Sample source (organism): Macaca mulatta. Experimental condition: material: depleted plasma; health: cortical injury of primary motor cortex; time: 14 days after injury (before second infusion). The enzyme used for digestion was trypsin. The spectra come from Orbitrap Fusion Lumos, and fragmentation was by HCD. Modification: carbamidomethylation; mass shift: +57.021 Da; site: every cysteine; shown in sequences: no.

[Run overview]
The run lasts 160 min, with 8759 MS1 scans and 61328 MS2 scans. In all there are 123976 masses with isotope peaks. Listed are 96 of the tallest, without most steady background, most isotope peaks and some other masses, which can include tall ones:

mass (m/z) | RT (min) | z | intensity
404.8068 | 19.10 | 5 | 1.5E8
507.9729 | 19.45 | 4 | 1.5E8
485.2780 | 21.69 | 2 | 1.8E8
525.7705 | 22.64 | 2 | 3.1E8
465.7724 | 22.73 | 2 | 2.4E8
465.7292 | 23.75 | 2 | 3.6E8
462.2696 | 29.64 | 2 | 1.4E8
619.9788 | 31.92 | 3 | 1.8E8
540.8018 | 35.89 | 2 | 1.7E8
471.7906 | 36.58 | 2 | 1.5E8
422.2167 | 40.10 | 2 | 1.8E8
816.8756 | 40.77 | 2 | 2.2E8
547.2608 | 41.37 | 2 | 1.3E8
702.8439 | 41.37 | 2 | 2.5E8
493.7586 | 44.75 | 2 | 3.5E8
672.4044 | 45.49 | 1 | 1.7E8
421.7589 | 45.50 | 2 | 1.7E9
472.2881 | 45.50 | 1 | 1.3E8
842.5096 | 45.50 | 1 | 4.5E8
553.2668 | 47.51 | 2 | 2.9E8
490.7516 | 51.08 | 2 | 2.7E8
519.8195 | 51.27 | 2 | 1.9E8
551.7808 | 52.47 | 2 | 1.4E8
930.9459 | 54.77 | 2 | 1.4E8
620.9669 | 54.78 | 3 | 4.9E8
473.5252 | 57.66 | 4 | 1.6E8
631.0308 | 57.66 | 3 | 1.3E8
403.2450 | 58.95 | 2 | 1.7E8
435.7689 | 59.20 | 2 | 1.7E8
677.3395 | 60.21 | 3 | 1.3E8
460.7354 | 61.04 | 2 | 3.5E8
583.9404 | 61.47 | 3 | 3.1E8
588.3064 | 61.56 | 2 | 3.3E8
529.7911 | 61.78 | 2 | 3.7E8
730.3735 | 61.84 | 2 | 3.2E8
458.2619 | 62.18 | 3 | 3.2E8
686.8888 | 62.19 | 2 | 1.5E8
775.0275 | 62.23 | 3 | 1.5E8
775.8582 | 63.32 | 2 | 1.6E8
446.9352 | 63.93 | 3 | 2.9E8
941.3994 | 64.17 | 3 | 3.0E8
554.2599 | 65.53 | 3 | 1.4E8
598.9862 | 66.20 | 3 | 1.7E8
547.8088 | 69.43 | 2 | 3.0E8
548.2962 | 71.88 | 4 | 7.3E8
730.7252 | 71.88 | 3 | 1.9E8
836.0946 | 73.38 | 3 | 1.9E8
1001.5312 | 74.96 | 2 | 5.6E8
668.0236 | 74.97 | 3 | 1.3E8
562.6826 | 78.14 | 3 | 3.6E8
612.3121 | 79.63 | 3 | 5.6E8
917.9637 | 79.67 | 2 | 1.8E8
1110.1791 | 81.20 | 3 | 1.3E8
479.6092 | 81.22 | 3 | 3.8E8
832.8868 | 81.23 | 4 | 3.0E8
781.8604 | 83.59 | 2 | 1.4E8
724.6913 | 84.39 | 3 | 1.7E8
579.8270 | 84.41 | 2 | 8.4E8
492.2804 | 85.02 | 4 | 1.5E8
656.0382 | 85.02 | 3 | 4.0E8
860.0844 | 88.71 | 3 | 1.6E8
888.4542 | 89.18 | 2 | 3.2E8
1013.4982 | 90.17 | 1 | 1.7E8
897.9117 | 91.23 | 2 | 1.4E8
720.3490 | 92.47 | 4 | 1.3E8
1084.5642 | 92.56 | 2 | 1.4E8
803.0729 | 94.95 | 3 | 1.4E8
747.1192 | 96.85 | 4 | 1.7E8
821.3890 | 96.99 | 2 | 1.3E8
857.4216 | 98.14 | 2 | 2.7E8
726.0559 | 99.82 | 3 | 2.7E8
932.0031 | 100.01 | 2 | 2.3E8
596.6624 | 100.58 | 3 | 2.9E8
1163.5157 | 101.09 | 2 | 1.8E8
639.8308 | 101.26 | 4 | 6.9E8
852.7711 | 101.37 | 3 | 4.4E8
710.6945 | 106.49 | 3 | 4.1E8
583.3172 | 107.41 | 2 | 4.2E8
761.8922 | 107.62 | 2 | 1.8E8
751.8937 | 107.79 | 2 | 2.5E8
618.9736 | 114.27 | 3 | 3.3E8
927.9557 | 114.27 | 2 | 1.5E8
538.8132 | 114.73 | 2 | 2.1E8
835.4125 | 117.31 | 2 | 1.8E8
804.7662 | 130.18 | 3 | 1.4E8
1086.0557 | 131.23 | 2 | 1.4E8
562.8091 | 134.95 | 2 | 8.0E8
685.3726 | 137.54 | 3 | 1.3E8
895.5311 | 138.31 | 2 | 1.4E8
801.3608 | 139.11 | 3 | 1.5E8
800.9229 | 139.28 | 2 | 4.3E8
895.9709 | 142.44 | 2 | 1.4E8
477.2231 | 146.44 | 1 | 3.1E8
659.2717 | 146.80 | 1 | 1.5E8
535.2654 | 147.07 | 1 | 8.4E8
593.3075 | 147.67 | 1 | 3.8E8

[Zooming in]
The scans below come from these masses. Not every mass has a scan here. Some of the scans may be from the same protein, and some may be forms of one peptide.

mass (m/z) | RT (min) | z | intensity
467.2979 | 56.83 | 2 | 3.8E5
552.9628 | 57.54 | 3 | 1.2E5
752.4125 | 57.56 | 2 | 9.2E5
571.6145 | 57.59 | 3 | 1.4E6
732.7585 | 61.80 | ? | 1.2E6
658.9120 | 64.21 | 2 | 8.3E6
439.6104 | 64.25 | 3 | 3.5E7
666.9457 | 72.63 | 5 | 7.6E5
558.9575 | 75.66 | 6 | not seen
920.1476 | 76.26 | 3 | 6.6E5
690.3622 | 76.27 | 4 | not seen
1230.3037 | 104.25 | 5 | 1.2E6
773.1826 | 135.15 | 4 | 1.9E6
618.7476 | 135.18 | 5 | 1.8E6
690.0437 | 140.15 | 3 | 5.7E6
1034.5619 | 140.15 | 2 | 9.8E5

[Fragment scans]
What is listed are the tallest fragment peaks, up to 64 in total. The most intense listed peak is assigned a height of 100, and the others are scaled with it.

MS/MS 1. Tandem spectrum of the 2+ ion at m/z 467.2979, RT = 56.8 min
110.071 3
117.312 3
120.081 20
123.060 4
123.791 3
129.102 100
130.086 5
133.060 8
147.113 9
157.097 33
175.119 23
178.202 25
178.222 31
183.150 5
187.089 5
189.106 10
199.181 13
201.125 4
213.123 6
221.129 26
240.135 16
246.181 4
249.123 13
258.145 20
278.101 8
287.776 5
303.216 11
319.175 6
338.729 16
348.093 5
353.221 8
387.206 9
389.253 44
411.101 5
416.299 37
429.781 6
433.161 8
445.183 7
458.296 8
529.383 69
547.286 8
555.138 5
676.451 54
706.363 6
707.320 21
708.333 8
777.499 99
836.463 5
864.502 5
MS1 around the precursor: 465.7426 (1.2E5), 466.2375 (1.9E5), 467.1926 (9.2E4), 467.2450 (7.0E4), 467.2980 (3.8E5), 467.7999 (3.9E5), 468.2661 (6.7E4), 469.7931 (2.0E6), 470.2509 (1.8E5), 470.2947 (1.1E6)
Candidate sequences:
  GVTFLLKR, 0.99
Protein: Alpha-1-B glycoprotein (A1BG, F7FJQ0)
Matched peaks: 129.10 -> a(2), 777.50 -> y(6), 529.38 -> y(4), 676.45 -> y(5), 389.25 -> y(6)^2, 416.30 -> y(3), 157.10 -> b(2), 221.13 -> int. TF-CO, 175.12 -> y(1), 258.15 -> b(3), 120.08 -> immonium F, 338.73 -> y(5)^2, 240.14 -> b(3)-H2O, 249.12 -> int. TF, 303.22 -> y(2), 387.21 -> b(4)-H2O, 458.30 -> precursor-H2O^2, 429.78 -> y(7)-H2O^2, 201.13 -> int. VT

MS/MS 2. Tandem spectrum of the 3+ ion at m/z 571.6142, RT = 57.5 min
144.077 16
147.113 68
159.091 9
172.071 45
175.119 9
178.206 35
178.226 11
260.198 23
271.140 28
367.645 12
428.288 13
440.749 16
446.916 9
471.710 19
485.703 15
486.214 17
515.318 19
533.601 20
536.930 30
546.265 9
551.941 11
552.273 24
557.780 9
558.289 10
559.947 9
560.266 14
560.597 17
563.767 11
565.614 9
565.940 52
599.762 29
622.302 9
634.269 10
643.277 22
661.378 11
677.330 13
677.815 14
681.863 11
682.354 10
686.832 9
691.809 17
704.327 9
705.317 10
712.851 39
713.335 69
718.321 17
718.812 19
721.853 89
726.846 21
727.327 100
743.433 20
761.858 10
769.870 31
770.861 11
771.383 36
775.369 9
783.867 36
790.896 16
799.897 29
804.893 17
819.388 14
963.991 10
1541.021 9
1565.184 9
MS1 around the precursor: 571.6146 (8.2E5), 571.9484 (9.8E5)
Candidate sequences:
  NGVAQEPVHLDSPAIK + a calcium ion in place of two protons (+37.947 Da) (site open), 0.90
Protein: Alpha-1-B glycoprotein (A1BG, F7FJQ0)
Matched peaks: 727.33 -> b(14)^2, 721.85 -> y(13)^2, 713.34 -> y(13)-NH3^2, 147.11 -> y(1), 565.94 -> precursor-NH3^3, 172.07 -> b(2), 712.85 -> y(13)-H2O^2, 783.87 -> b(15)^2, 771.38 -> y(14)^2, 799.90 -> y(15)^2, 599.76 -> b(11)^2, 271.14 -> b(3), 260.20 -> y(2), 643.28 -> b(12)^2, 743.43 -> y(7), 533.60 -> y(15)^3, 718.81 -> b(14)-NH3^2, 515.32 -> y(5), 718.32 -> b(14)-H2O^2, 691.81 -> b(13)^2, 144.08 -> a(2), 790.90 -> y(15)-H2O^2, 440.75 -> y(8)^2, 485.70 -> b(9)^2, 677.82 -> y(12)-NH3^2, 428.29 -> y(4), 677.33 -> y(12)-H2O^2, 634.27 -> b(12)-H2O^2, 565.61 -> precursor-H2O^3, 622.30 -> y(11)^2

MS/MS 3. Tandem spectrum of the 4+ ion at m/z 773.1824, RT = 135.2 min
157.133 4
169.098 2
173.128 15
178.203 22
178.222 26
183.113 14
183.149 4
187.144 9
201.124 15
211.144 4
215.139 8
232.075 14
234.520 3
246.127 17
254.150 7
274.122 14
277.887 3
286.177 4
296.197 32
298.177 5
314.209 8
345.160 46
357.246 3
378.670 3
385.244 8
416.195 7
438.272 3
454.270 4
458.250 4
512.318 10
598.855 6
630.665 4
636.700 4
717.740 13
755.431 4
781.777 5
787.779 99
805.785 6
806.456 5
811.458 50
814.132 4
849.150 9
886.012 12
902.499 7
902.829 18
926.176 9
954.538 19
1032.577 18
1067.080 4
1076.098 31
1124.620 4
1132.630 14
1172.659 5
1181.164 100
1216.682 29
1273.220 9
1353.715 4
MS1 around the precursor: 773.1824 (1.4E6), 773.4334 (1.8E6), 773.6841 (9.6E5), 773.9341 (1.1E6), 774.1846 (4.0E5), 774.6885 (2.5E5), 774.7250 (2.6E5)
Candidate sequences:
  VTLACLAPLSGVHFQLWRGEKELLVPR, 0.90
Protein: Alpha-1-B glycoprotein (A1BG, F7FJQ0)
Matched peaks: 1181.16 -> y(20)^2, 787.78 -> y(20)^3, 811.46 -> y(21)^3, 345.16 -> int. LAC, 296.20 -> b(3)-H2O, 1076.10 -> y(18)^2, 1216.68 -> y(21)^2, 954.54 -> y(15)^2, 1032.58 -> y(17)^2, 902.83 -> y(23)^3 M+1, 246.13 -> int. CL-CO, 201.12 -> b(2), 173.13 -> a(2), 1132.63 -> y(19)^2, 274.12 -> int. CL, 183.11 -> b(2)-H2O, 232.08 -> int. AC, 717.74 -> y(18)^3, 886.01 -> y(14)^2, 187.14 -> int. TL-CO, 1273.22 -> y(22)^2, 926.18 -> y(24)^3, 849.15 -> y(22)^3, 385.24 -> b(4), 314.21 -> b(3), 215.14 -> int. TL, 416.20 -> int. ACLA, 902.50 -> y(23)^3, 598.86 -> y(10)^2, 298.18 -> int. PLS, 1172.66 -> y(20)-NH3^2, 1067.08 -> y(18)-H2O^2, 636.70 -> y(15)^3, 286.18 -> int. TLA, 183.15 -> int. PL-CO, 454.27 -> int. PLSGV, 755.43 -> y(19)^3, 211.14 -> int. PL, 169.10 -> int. AP

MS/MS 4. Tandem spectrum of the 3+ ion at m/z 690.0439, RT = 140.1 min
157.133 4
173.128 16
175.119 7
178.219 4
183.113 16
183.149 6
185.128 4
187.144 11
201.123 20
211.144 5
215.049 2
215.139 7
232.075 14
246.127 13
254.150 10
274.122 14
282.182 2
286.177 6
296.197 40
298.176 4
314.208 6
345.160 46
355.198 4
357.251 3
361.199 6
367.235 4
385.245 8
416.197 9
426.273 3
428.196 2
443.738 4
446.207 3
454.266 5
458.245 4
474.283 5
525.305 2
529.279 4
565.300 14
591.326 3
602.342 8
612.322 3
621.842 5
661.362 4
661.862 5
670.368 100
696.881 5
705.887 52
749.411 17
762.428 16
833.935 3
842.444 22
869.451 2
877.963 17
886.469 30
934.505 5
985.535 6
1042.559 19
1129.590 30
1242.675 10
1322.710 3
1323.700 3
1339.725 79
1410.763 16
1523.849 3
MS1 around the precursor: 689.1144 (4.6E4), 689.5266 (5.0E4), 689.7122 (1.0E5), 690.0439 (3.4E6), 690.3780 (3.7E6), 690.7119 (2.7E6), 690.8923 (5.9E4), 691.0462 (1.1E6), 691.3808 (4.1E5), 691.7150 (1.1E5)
Relative to scan 3, the neutral mass is about 1021.59 Da lighter. Recurring here: scan 3's b(2), b(3) and b(4). Moved by the same mass, divided by the ion's charge: scan 3's y(15)^2 to 443.74 (y(6)^2 here), y(18)^2 to 565.30 (y(9)^2 here), y(19)^2 to 621.84 (y(10)^2 here), y(20)^2 to 670.37 (y(11)^2 here), y(21)^2 to 705.89 (y(12)^2 here).
Candidate sequences:
  VTLACLAPLSGVHFQLWR, 0.99
Protein: Alpha-1-B glycoprotein (A1BG, F7FJQ0)
Matched peaks: 670.37 -> y(11)^2, 1339.73 -> y(11), 705.89 -> y(12)^2, 345.16 -> int. LAC, 296.20 -> b(3)-H2O, 1129.59 -> y(9), 886.47 -> y(6), 842.44 -> y(14)^2, 201.12 -> b(2), 1042.56 -> y(8), 749.41 -> y(5), 877.96 -> y(15)^2, 762.43 -> y(13)^2, 183.11 -> b(2)-H2O, 173.13 -> a(2), 1410.76 -> y(12), 274.12 -> int. CL, 565.30 -> y(9)^2, 232.08 -> int. AC, 246.13 -> int. CL-CO, 187.14 -> int. TL-CO, 1242.68 -> y(10), 416.20 -> int. ACLA, 385.25 -> b(4), 602.34 -> y(4), 215.14 -> int. TL, 175.12 -> y(1), 985.54 -> y(7), 183.15 -> int. PL-CO, 361.20 -> y(2), 314.21 -> b(3), 286.18 -> int. TLA, 621.84 -> y(10)^2, 934.51 -> y(16)^2, 454.27 -> int. PLSGV, 661.86 -> y(11)-H2O^2 M+1, 474.28 -> y(3), 211.14 -> int. PL, 696.88 -> y(12)-H2O^2, 185.13 -> int. LA, 157.13 -> int. LA-CO, 367.24 -> b(4)-H2O, 458.25 -> int. LACL, 298.18 -> int. PLS, 661.36 -> y(11)-H2O^2, 443.74 -> y(6)^2, 355.20 -> int. PLSG, 1523.85 -> y(13), 591.33 -> int. PLSGVH, 357.25 -> a(4), 833.94 -> y(14)-NH3^2, 446.21 -> int. TLAC, 1322.71 -> y(11)-NH3, 282.18 -> int. LAP

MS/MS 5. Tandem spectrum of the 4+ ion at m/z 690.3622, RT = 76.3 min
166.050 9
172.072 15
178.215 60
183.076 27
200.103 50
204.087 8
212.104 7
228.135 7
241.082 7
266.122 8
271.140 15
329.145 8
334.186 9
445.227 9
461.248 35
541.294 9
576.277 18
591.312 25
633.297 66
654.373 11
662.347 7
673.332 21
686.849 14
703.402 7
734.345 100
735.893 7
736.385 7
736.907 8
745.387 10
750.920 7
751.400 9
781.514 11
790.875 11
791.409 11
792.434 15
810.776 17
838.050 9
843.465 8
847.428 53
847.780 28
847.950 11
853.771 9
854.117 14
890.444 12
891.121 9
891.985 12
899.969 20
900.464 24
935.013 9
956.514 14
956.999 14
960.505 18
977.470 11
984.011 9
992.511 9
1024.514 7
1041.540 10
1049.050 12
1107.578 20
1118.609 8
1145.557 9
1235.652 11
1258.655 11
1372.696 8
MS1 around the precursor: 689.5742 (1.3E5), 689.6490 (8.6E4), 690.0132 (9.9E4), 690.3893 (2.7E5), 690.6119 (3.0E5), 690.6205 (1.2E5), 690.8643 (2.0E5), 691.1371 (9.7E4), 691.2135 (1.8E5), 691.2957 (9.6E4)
Candidate sequences:
  AQEPVHLDSPAIKHQFLLTGDTQGR, 0.99
Protein: Alpha-1-B glycoprotein (A1BG, F7FJQ0)
Matched peaks: 734.35 -> y(7), 633.30 -> y(6), 847.43 -> y(8), 200.10 -> b(2), 461.25 -> y(4), 183.08 -> b(2)-NH3, 900.46 -> b(16)^2 M+1, 1107.58 -> y(10), 899.97 -> b(16)^2, 576.28 -> y(5), 960.51 -> y(9), 810.78 -> y(22)^3, 686.85 -> y(12)^2, 956.51 -> b(17)^2, 890.44 -> b(8), 1049.05 -> y(19)^2, 1235.65 -> y(11), 977.47 -> b(9), 1258.66 -> b(12), 745.39 -> y(20)^3, 1145.56 -> b(11), 935.01 -> y(17)^2, 992.51 -> y(18)^2, 334.19 -> int. PVH, 984.01 -> y(18)-NH3^2, 853.77 -> y(23)^3, 1372.70 -> y(12), 329.15 -> b(3)

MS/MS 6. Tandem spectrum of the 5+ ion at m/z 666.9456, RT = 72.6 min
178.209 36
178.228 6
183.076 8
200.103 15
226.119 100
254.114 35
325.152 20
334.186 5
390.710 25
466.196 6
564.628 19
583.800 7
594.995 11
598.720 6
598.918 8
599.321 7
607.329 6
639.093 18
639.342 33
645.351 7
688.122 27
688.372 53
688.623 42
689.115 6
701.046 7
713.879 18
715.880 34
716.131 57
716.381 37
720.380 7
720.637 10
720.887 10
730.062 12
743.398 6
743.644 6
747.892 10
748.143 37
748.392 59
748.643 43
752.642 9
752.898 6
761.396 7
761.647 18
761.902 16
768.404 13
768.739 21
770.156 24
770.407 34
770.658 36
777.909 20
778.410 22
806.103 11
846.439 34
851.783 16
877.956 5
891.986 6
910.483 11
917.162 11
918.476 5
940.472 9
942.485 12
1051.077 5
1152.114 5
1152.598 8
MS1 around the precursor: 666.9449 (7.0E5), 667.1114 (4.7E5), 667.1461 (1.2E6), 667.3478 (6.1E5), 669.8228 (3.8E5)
Candidate sequences:
  N(-17.03)GVAQEPVHLDSPAIKHQFLLTGDTQGRYR, 0.35
Protein: Alpha-1-B glycoprotein (A1BG, F7FJQ0), if the peptide is right
Matched peaks: 226.12 -> a(3), 254.11 -> b(3), 846.44 -> y(14)^2, 390.71 -> y(6)^2, 778.41 -> y(13)^2 M+1, 768.74 -> y(20)^3 M+1, 777.91 -> y(13)^2, 325.15 -> b(4), 564.63 -> y(14)^3, 713.88 -> y(12)^2, 851.78 -> y(22)^3, 768.40 -> y(20)^3, 730.06 -> y(19)^3, 806.10 -> y(21)^3, 910.48 -> y(15)^2, 917.16 -> y(24)^3, 583.80 -> y(10)^2, 701.05 -> y(18)^3, 607.33 -> y(15)^3, 1152.11 -> y(20)^2, 1051.08 -> y(18)^2, 334.19 -> int. PVH

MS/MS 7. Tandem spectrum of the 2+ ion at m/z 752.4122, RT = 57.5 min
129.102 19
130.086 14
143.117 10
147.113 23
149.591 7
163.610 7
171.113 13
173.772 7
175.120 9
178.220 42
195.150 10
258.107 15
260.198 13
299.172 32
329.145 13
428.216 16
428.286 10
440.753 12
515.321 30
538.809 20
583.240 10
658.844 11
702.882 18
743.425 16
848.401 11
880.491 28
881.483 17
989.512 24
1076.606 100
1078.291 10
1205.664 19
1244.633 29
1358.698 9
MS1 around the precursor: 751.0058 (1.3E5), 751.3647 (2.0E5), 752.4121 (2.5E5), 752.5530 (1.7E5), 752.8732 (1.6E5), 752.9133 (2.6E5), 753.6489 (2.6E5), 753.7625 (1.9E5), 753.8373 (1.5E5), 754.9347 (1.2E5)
Against scan 2, this peptide measures about 209.01 Da lighter. The two peak together, so the shorter may have broken off the longer in the ion source. The peaks in common include scan 2's y(1), y(2), y(4), y(5), y(7) and y(8)^2.
Candidate sequences:
  VAQEPVHLDSPAIK, 0.99
Protein: Alpha-1-B glycoprotein (A1BG, F7FJQ0)
Matched peaks: 1076.61 -> y(10), 299.17 -> b(3), 515.32 -> y(5), 1244.63 -> b(12), 880.49 -> y(8), 989.51 -> b(9), 147.11 -> y(1), 538.81 -> y(10)^2, 129.10 -> y(1)-H2O, 1205.66 -> y(11), 702.88 -> y(13)^2, 743.43 -> y(7), 428.22 -> b(4), 258.11 -> int. QE, 130.09 -> y(1)-NH3, 260.20 -> y(2), 329.15 -> int. AQE, 171.11 -> b(2), 440.75 -> y(8)^2, 658.84 -> y(12)-NH3^2, 143.12 -> a(2), 428.29 -> y(4)

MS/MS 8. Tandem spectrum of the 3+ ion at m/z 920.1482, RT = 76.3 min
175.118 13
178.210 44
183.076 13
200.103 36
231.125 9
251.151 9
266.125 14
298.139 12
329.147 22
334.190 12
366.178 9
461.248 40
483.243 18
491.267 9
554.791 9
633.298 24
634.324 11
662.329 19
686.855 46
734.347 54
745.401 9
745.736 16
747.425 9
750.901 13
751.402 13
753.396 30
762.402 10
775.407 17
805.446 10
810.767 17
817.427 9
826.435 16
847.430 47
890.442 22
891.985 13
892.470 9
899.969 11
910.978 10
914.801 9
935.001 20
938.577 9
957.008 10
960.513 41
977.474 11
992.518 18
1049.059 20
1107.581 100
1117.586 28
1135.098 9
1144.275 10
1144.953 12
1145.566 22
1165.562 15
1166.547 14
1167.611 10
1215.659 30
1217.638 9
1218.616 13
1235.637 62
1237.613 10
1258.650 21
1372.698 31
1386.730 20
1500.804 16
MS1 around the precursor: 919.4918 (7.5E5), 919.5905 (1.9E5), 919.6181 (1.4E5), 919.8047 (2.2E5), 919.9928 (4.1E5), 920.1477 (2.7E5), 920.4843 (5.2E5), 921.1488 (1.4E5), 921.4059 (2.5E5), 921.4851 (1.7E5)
The same neutral mass as scan 5, in a different charge state and at about the same time. Recurring here: that scan's y(10), y(11), y(12), y(12)^2, y(17)^2, y(18)^2, y(19)^2 and y(22)^3.
Candidate sequences:
  AQEPVHLDSPAIKHQFLLTGDTQGR, 0.99
Protein: Alpha-1-B glycoprotein (A1BG, F7FJQ0)
Matched peaks: 1107.58 -> y(10), 1235.64 -> y(11), 734.35 -> y(7), 847.43 -> y(8), 686.86 -> y(12)^2, 960.51 -> y(9), 461.25 -> y(4), 200.10 -> b(2), 1372.70 -> y(12), 1215.66 -> y(22)^2, 753.40 -> b(14)-H2O^2, 1117.59 -> y(20)^2, 633.30 -> y(6), 890.44 -> b(8), 1145.57 -> b(11), 329.15 -> b(3), 1258.65 -> b(12), 935.00 -> y(17)^2, 1049.06 -> y(19)^2, 1386.73 -> b(13), 662.33 -> b(6), 992.52 -> y(18)^2, 775.41 -> b(7), 810.77 -> y(22)^3, 1500.80 -> y(13), 826.44 -> b(15)^2, 266.13 -> int. HQ, 751.40 -> y(13)^2 M+1, 1218.62 -> y(11)-NH3, 750.90 -> y(13)^2, 175.12 -> y(1), 183.08 -> b(2)-NH3, 334.19 -> int. PVH, 899.97 -> b(16)^2, 977.47 -> b(9), 762.40 -> b(14)^2, 231.13 -> y(4)^2, 251.15 -> int. HL, 366.18 -> int. HLD, 1217.64 -> y(11)-H2O, 817.43 -> b(15)-H2O^2

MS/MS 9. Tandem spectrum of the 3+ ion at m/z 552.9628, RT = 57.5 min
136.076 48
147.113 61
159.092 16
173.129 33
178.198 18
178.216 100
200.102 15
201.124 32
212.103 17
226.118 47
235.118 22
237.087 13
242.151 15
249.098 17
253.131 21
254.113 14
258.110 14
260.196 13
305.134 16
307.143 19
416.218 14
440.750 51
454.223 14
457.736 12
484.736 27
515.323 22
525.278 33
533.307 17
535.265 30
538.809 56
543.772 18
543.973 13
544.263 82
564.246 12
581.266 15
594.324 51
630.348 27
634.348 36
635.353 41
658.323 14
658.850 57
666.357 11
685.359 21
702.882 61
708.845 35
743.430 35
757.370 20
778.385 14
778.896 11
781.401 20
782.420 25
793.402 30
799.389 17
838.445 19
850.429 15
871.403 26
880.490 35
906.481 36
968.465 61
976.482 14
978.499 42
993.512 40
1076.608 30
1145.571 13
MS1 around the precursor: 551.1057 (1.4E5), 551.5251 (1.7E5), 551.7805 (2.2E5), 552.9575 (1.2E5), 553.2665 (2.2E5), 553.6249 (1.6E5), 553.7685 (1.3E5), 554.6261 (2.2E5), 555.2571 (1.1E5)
Candidate sequences:
  NGVAQE(-18.01)PVHLDSPAIK, 0.40
Protein: Alpha-1-B glycoprotein (A1BG, F7FJQ0), if the peptide is right
Matched peaks: 147.11 -> y(1), 538.81 -> y(10)^2, 440.75 -> y(8)^2, 594.32 -> y(11)^2, 743.43 -> y(7), 880.49 -> y(8), 1076.61 -> y(10), 630.35 -> y(6), 515.32 -> y(5), 253.13 -> b(3)-H2O, 685.36 -> y(13)-NH3^2, 581.27 -> b(6), 254.11 -> b(3)-NH3, 260.20 -> y(2), 564.25 -> b(6)-NH3, 457.74 -> b(9)^2

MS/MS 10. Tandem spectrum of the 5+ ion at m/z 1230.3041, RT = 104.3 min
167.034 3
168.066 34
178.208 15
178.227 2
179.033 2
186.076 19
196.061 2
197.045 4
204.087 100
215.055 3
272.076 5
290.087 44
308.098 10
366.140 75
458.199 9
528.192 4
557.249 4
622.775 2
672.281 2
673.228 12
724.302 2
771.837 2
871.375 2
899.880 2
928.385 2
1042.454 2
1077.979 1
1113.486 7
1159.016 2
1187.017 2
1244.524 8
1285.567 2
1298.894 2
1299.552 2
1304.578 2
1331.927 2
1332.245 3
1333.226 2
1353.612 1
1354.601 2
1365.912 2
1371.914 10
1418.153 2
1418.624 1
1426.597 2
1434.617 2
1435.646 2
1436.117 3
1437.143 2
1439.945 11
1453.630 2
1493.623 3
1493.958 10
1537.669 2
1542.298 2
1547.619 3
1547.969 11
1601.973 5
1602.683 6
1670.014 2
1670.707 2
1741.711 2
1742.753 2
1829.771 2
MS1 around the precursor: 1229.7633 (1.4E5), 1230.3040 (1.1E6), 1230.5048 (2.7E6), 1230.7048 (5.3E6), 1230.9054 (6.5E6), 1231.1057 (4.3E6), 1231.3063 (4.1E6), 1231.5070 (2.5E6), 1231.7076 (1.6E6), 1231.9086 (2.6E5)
Candidate sequences:
  REGDHEFLEMPEAQEGVEAAFPVHQAGN(+2236.76)YSCSYR, 0.90
Protein: Alpha-1-B glycoprotein (A1BG, F7FJQ0)
Matched peaks: 204.09 -> HexNAc, 366.14 -> HexHexNAc, 290.09 -> NeuGc-H2O, 168.07 -> HexNAc-2H2O, 186.08 -> HexNAc-H2O, 1493.96 -> Y3^3 M+1, 1371.91 -> Y1^3, 308.10 -> NeuGc, 458.20 -> b(4), 1244.52 -> b(10), 1113.49 -> b(9), 557.25 -> b(9)^2, 528.19 -> Hex2HexNAc, 1493.62 -> Y3^3, 899.88 -> b(15)^2, 1187.02 -> b(21)^2, 928.39 -> b(16)^2, 724.30 -> b(6), 1042.45 -> b(18)^2, 622.78 -> b(10)^2, 1453.63 -> b(12)-NH3, 1285.57 -> y(23)^2, 871.38 -> b(7), 672.28 -> y(5), 1077.98 -> b(19)^2, 1353.61 -> b(24)^2

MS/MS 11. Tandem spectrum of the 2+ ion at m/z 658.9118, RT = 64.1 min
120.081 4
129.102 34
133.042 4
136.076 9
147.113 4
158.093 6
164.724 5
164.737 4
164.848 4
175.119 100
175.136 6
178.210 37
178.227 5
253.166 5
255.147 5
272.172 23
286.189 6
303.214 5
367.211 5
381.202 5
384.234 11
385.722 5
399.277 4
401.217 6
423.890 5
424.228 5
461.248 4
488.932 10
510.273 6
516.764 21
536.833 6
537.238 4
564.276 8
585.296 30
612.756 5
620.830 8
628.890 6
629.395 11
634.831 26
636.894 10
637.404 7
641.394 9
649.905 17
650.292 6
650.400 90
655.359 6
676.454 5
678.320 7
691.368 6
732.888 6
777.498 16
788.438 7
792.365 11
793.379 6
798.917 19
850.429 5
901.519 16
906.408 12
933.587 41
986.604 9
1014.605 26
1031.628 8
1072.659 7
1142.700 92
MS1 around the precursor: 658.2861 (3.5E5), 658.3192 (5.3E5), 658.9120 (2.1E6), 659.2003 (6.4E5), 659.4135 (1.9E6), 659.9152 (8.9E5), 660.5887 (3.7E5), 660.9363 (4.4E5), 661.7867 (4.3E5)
Compared with scan 1, the neutral mass is about 383.23 Da heavier. The peaks in common include that scan's y(1), y(2), y(5) and y(6).
Candidate sequences:
  GGLRGVTFLLKR, 0.99
Protein: Alpha-1-B glycoprotein (A1BG, F7FJQ0)
Matched peaks: 175.12 -> y(1), 1142.70 -> b(11), 650.40 -> precursor-NH3^2, 933.59 -> y(8), 1014.61 -> b(10), 649.91 -> precursor-H2O^2, 901.52 -> b(9), 777.50 -> y(6), 384.23 -> b(4), 788.44 -> b(8), 1072.66 -> y(9)-NH3, 536.83 -> y(9)-NH3^2, 158.09 -> y(1)-NH3, 286.19 -> y(2)-NH3, 367.21 -> b(4)-NH3, 676.45 -> y(5), 303.21 -> y(2), 385.72 -> b(8)-H2O^2, 424.23 -> b(5)-NH3, 120.08 -> immonium F, 399.28 -> y(3)-NH3

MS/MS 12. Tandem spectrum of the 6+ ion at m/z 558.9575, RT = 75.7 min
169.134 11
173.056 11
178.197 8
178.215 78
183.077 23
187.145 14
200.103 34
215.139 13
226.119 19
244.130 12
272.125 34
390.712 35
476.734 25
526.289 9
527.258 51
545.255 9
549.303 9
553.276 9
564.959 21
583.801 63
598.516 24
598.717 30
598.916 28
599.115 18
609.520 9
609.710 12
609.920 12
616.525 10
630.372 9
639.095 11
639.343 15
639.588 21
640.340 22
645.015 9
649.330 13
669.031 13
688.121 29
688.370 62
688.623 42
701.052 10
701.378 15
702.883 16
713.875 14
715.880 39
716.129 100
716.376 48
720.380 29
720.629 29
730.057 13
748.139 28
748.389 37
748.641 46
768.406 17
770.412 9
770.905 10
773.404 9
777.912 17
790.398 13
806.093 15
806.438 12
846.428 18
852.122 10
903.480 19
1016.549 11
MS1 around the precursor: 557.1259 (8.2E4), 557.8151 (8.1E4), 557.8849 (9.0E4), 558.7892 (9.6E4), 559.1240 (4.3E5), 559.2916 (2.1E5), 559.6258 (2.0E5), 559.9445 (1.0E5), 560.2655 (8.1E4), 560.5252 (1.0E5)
Candidate sequences:
  N(+0.98)GVAQEPVHLDSPAIKHQFLLTGDTQGRYR, 0.98
Protein: Alpha-1-B glycoprotein (A1BG, F7FJQ0)
Matched peaks: 583.80 -> y(10)^2, 527.26 -> y(9)^2, 390.71 -> y(6)^2, 272.13 -> b(3), 476.73 -> y(8)^2, 640.34 -> y(11)^2, 846.43 -> y(14)^2, 777.91 -> y(13)^2, 768.41 -> y(20)^3, 806.09 -> y(21)^3, 713.88 -> y(12)^2, 730.06 -> y(19)^3, 649.33 -> int. PVHLDS, 244.13 -> a(3), 173.06 -> b(2), 701.05 -> y(18)^3, 645.02 -> y(16)^3

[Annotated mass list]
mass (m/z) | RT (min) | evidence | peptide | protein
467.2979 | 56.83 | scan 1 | GVTFLLKR | A1BG
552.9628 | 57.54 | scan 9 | NGVAQE(-18.01)PVHLDSPAIK (only a guess) | A1BG, if the peptide is right
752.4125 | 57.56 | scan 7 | VAQEPVHLDSPAIK | A1BG
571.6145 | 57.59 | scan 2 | NGVAQEPVHLDSPAIK plus a calcium ion in place of two protons (+37.947 Da), site not determined | A1BG
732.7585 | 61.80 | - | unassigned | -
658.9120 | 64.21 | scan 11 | GGLRGVTFLLKR | A1BG
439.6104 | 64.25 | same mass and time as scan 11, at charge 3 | GGLRGVTFLLKR | A1BG
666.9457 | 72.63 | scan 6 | N(-17.03)GVAQEPVHLDSPAIKHQFLLTGDTQGRYR (only a guess) | A1BG, if the peptide is right
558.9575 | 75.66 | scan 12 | N(+0.98)GVAQEPVHLDSPAIKHQFLLTGDTQGRYR | A1BG
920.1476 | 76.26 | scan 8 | AQEPVHLDSPAIKHQFLLTGDTQGR | A1BG
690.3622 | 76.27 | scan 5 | AQEPVHLDSPAIKHQFLLTGDTQGR | A1BG
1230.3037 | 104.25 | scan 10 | REGDHEFLEMPEAQEGVEAAFPVHQAGN(+2236.76)YSCSYR | A1BG
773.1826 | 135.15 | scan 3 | VTLACLAPLSGVHFQLWRGEKELLVPR | A1BG
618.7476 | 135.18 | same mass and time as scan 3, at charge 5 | VTLACLAPLSGVHFQLWRGEKELLVPR | A1BG
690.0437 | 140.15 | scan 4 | VTLACLAPLSGVHFQLWR | A1BG
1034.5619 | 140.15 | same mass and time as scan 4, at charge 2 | VTLACLAPLSGVHFQLWR | A1BG

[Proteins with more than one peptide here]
- Scans 1, 2, 3, 4, 5, 7, 8, 10, 11 and 12: 9 peptides of Alpha-1-B glycoprotein (A1BG, F7FJQ0). These scans cover residues 111-140, 189-233 and 276-302 of its 549 residues. Scans 6 and 9 may belong here too.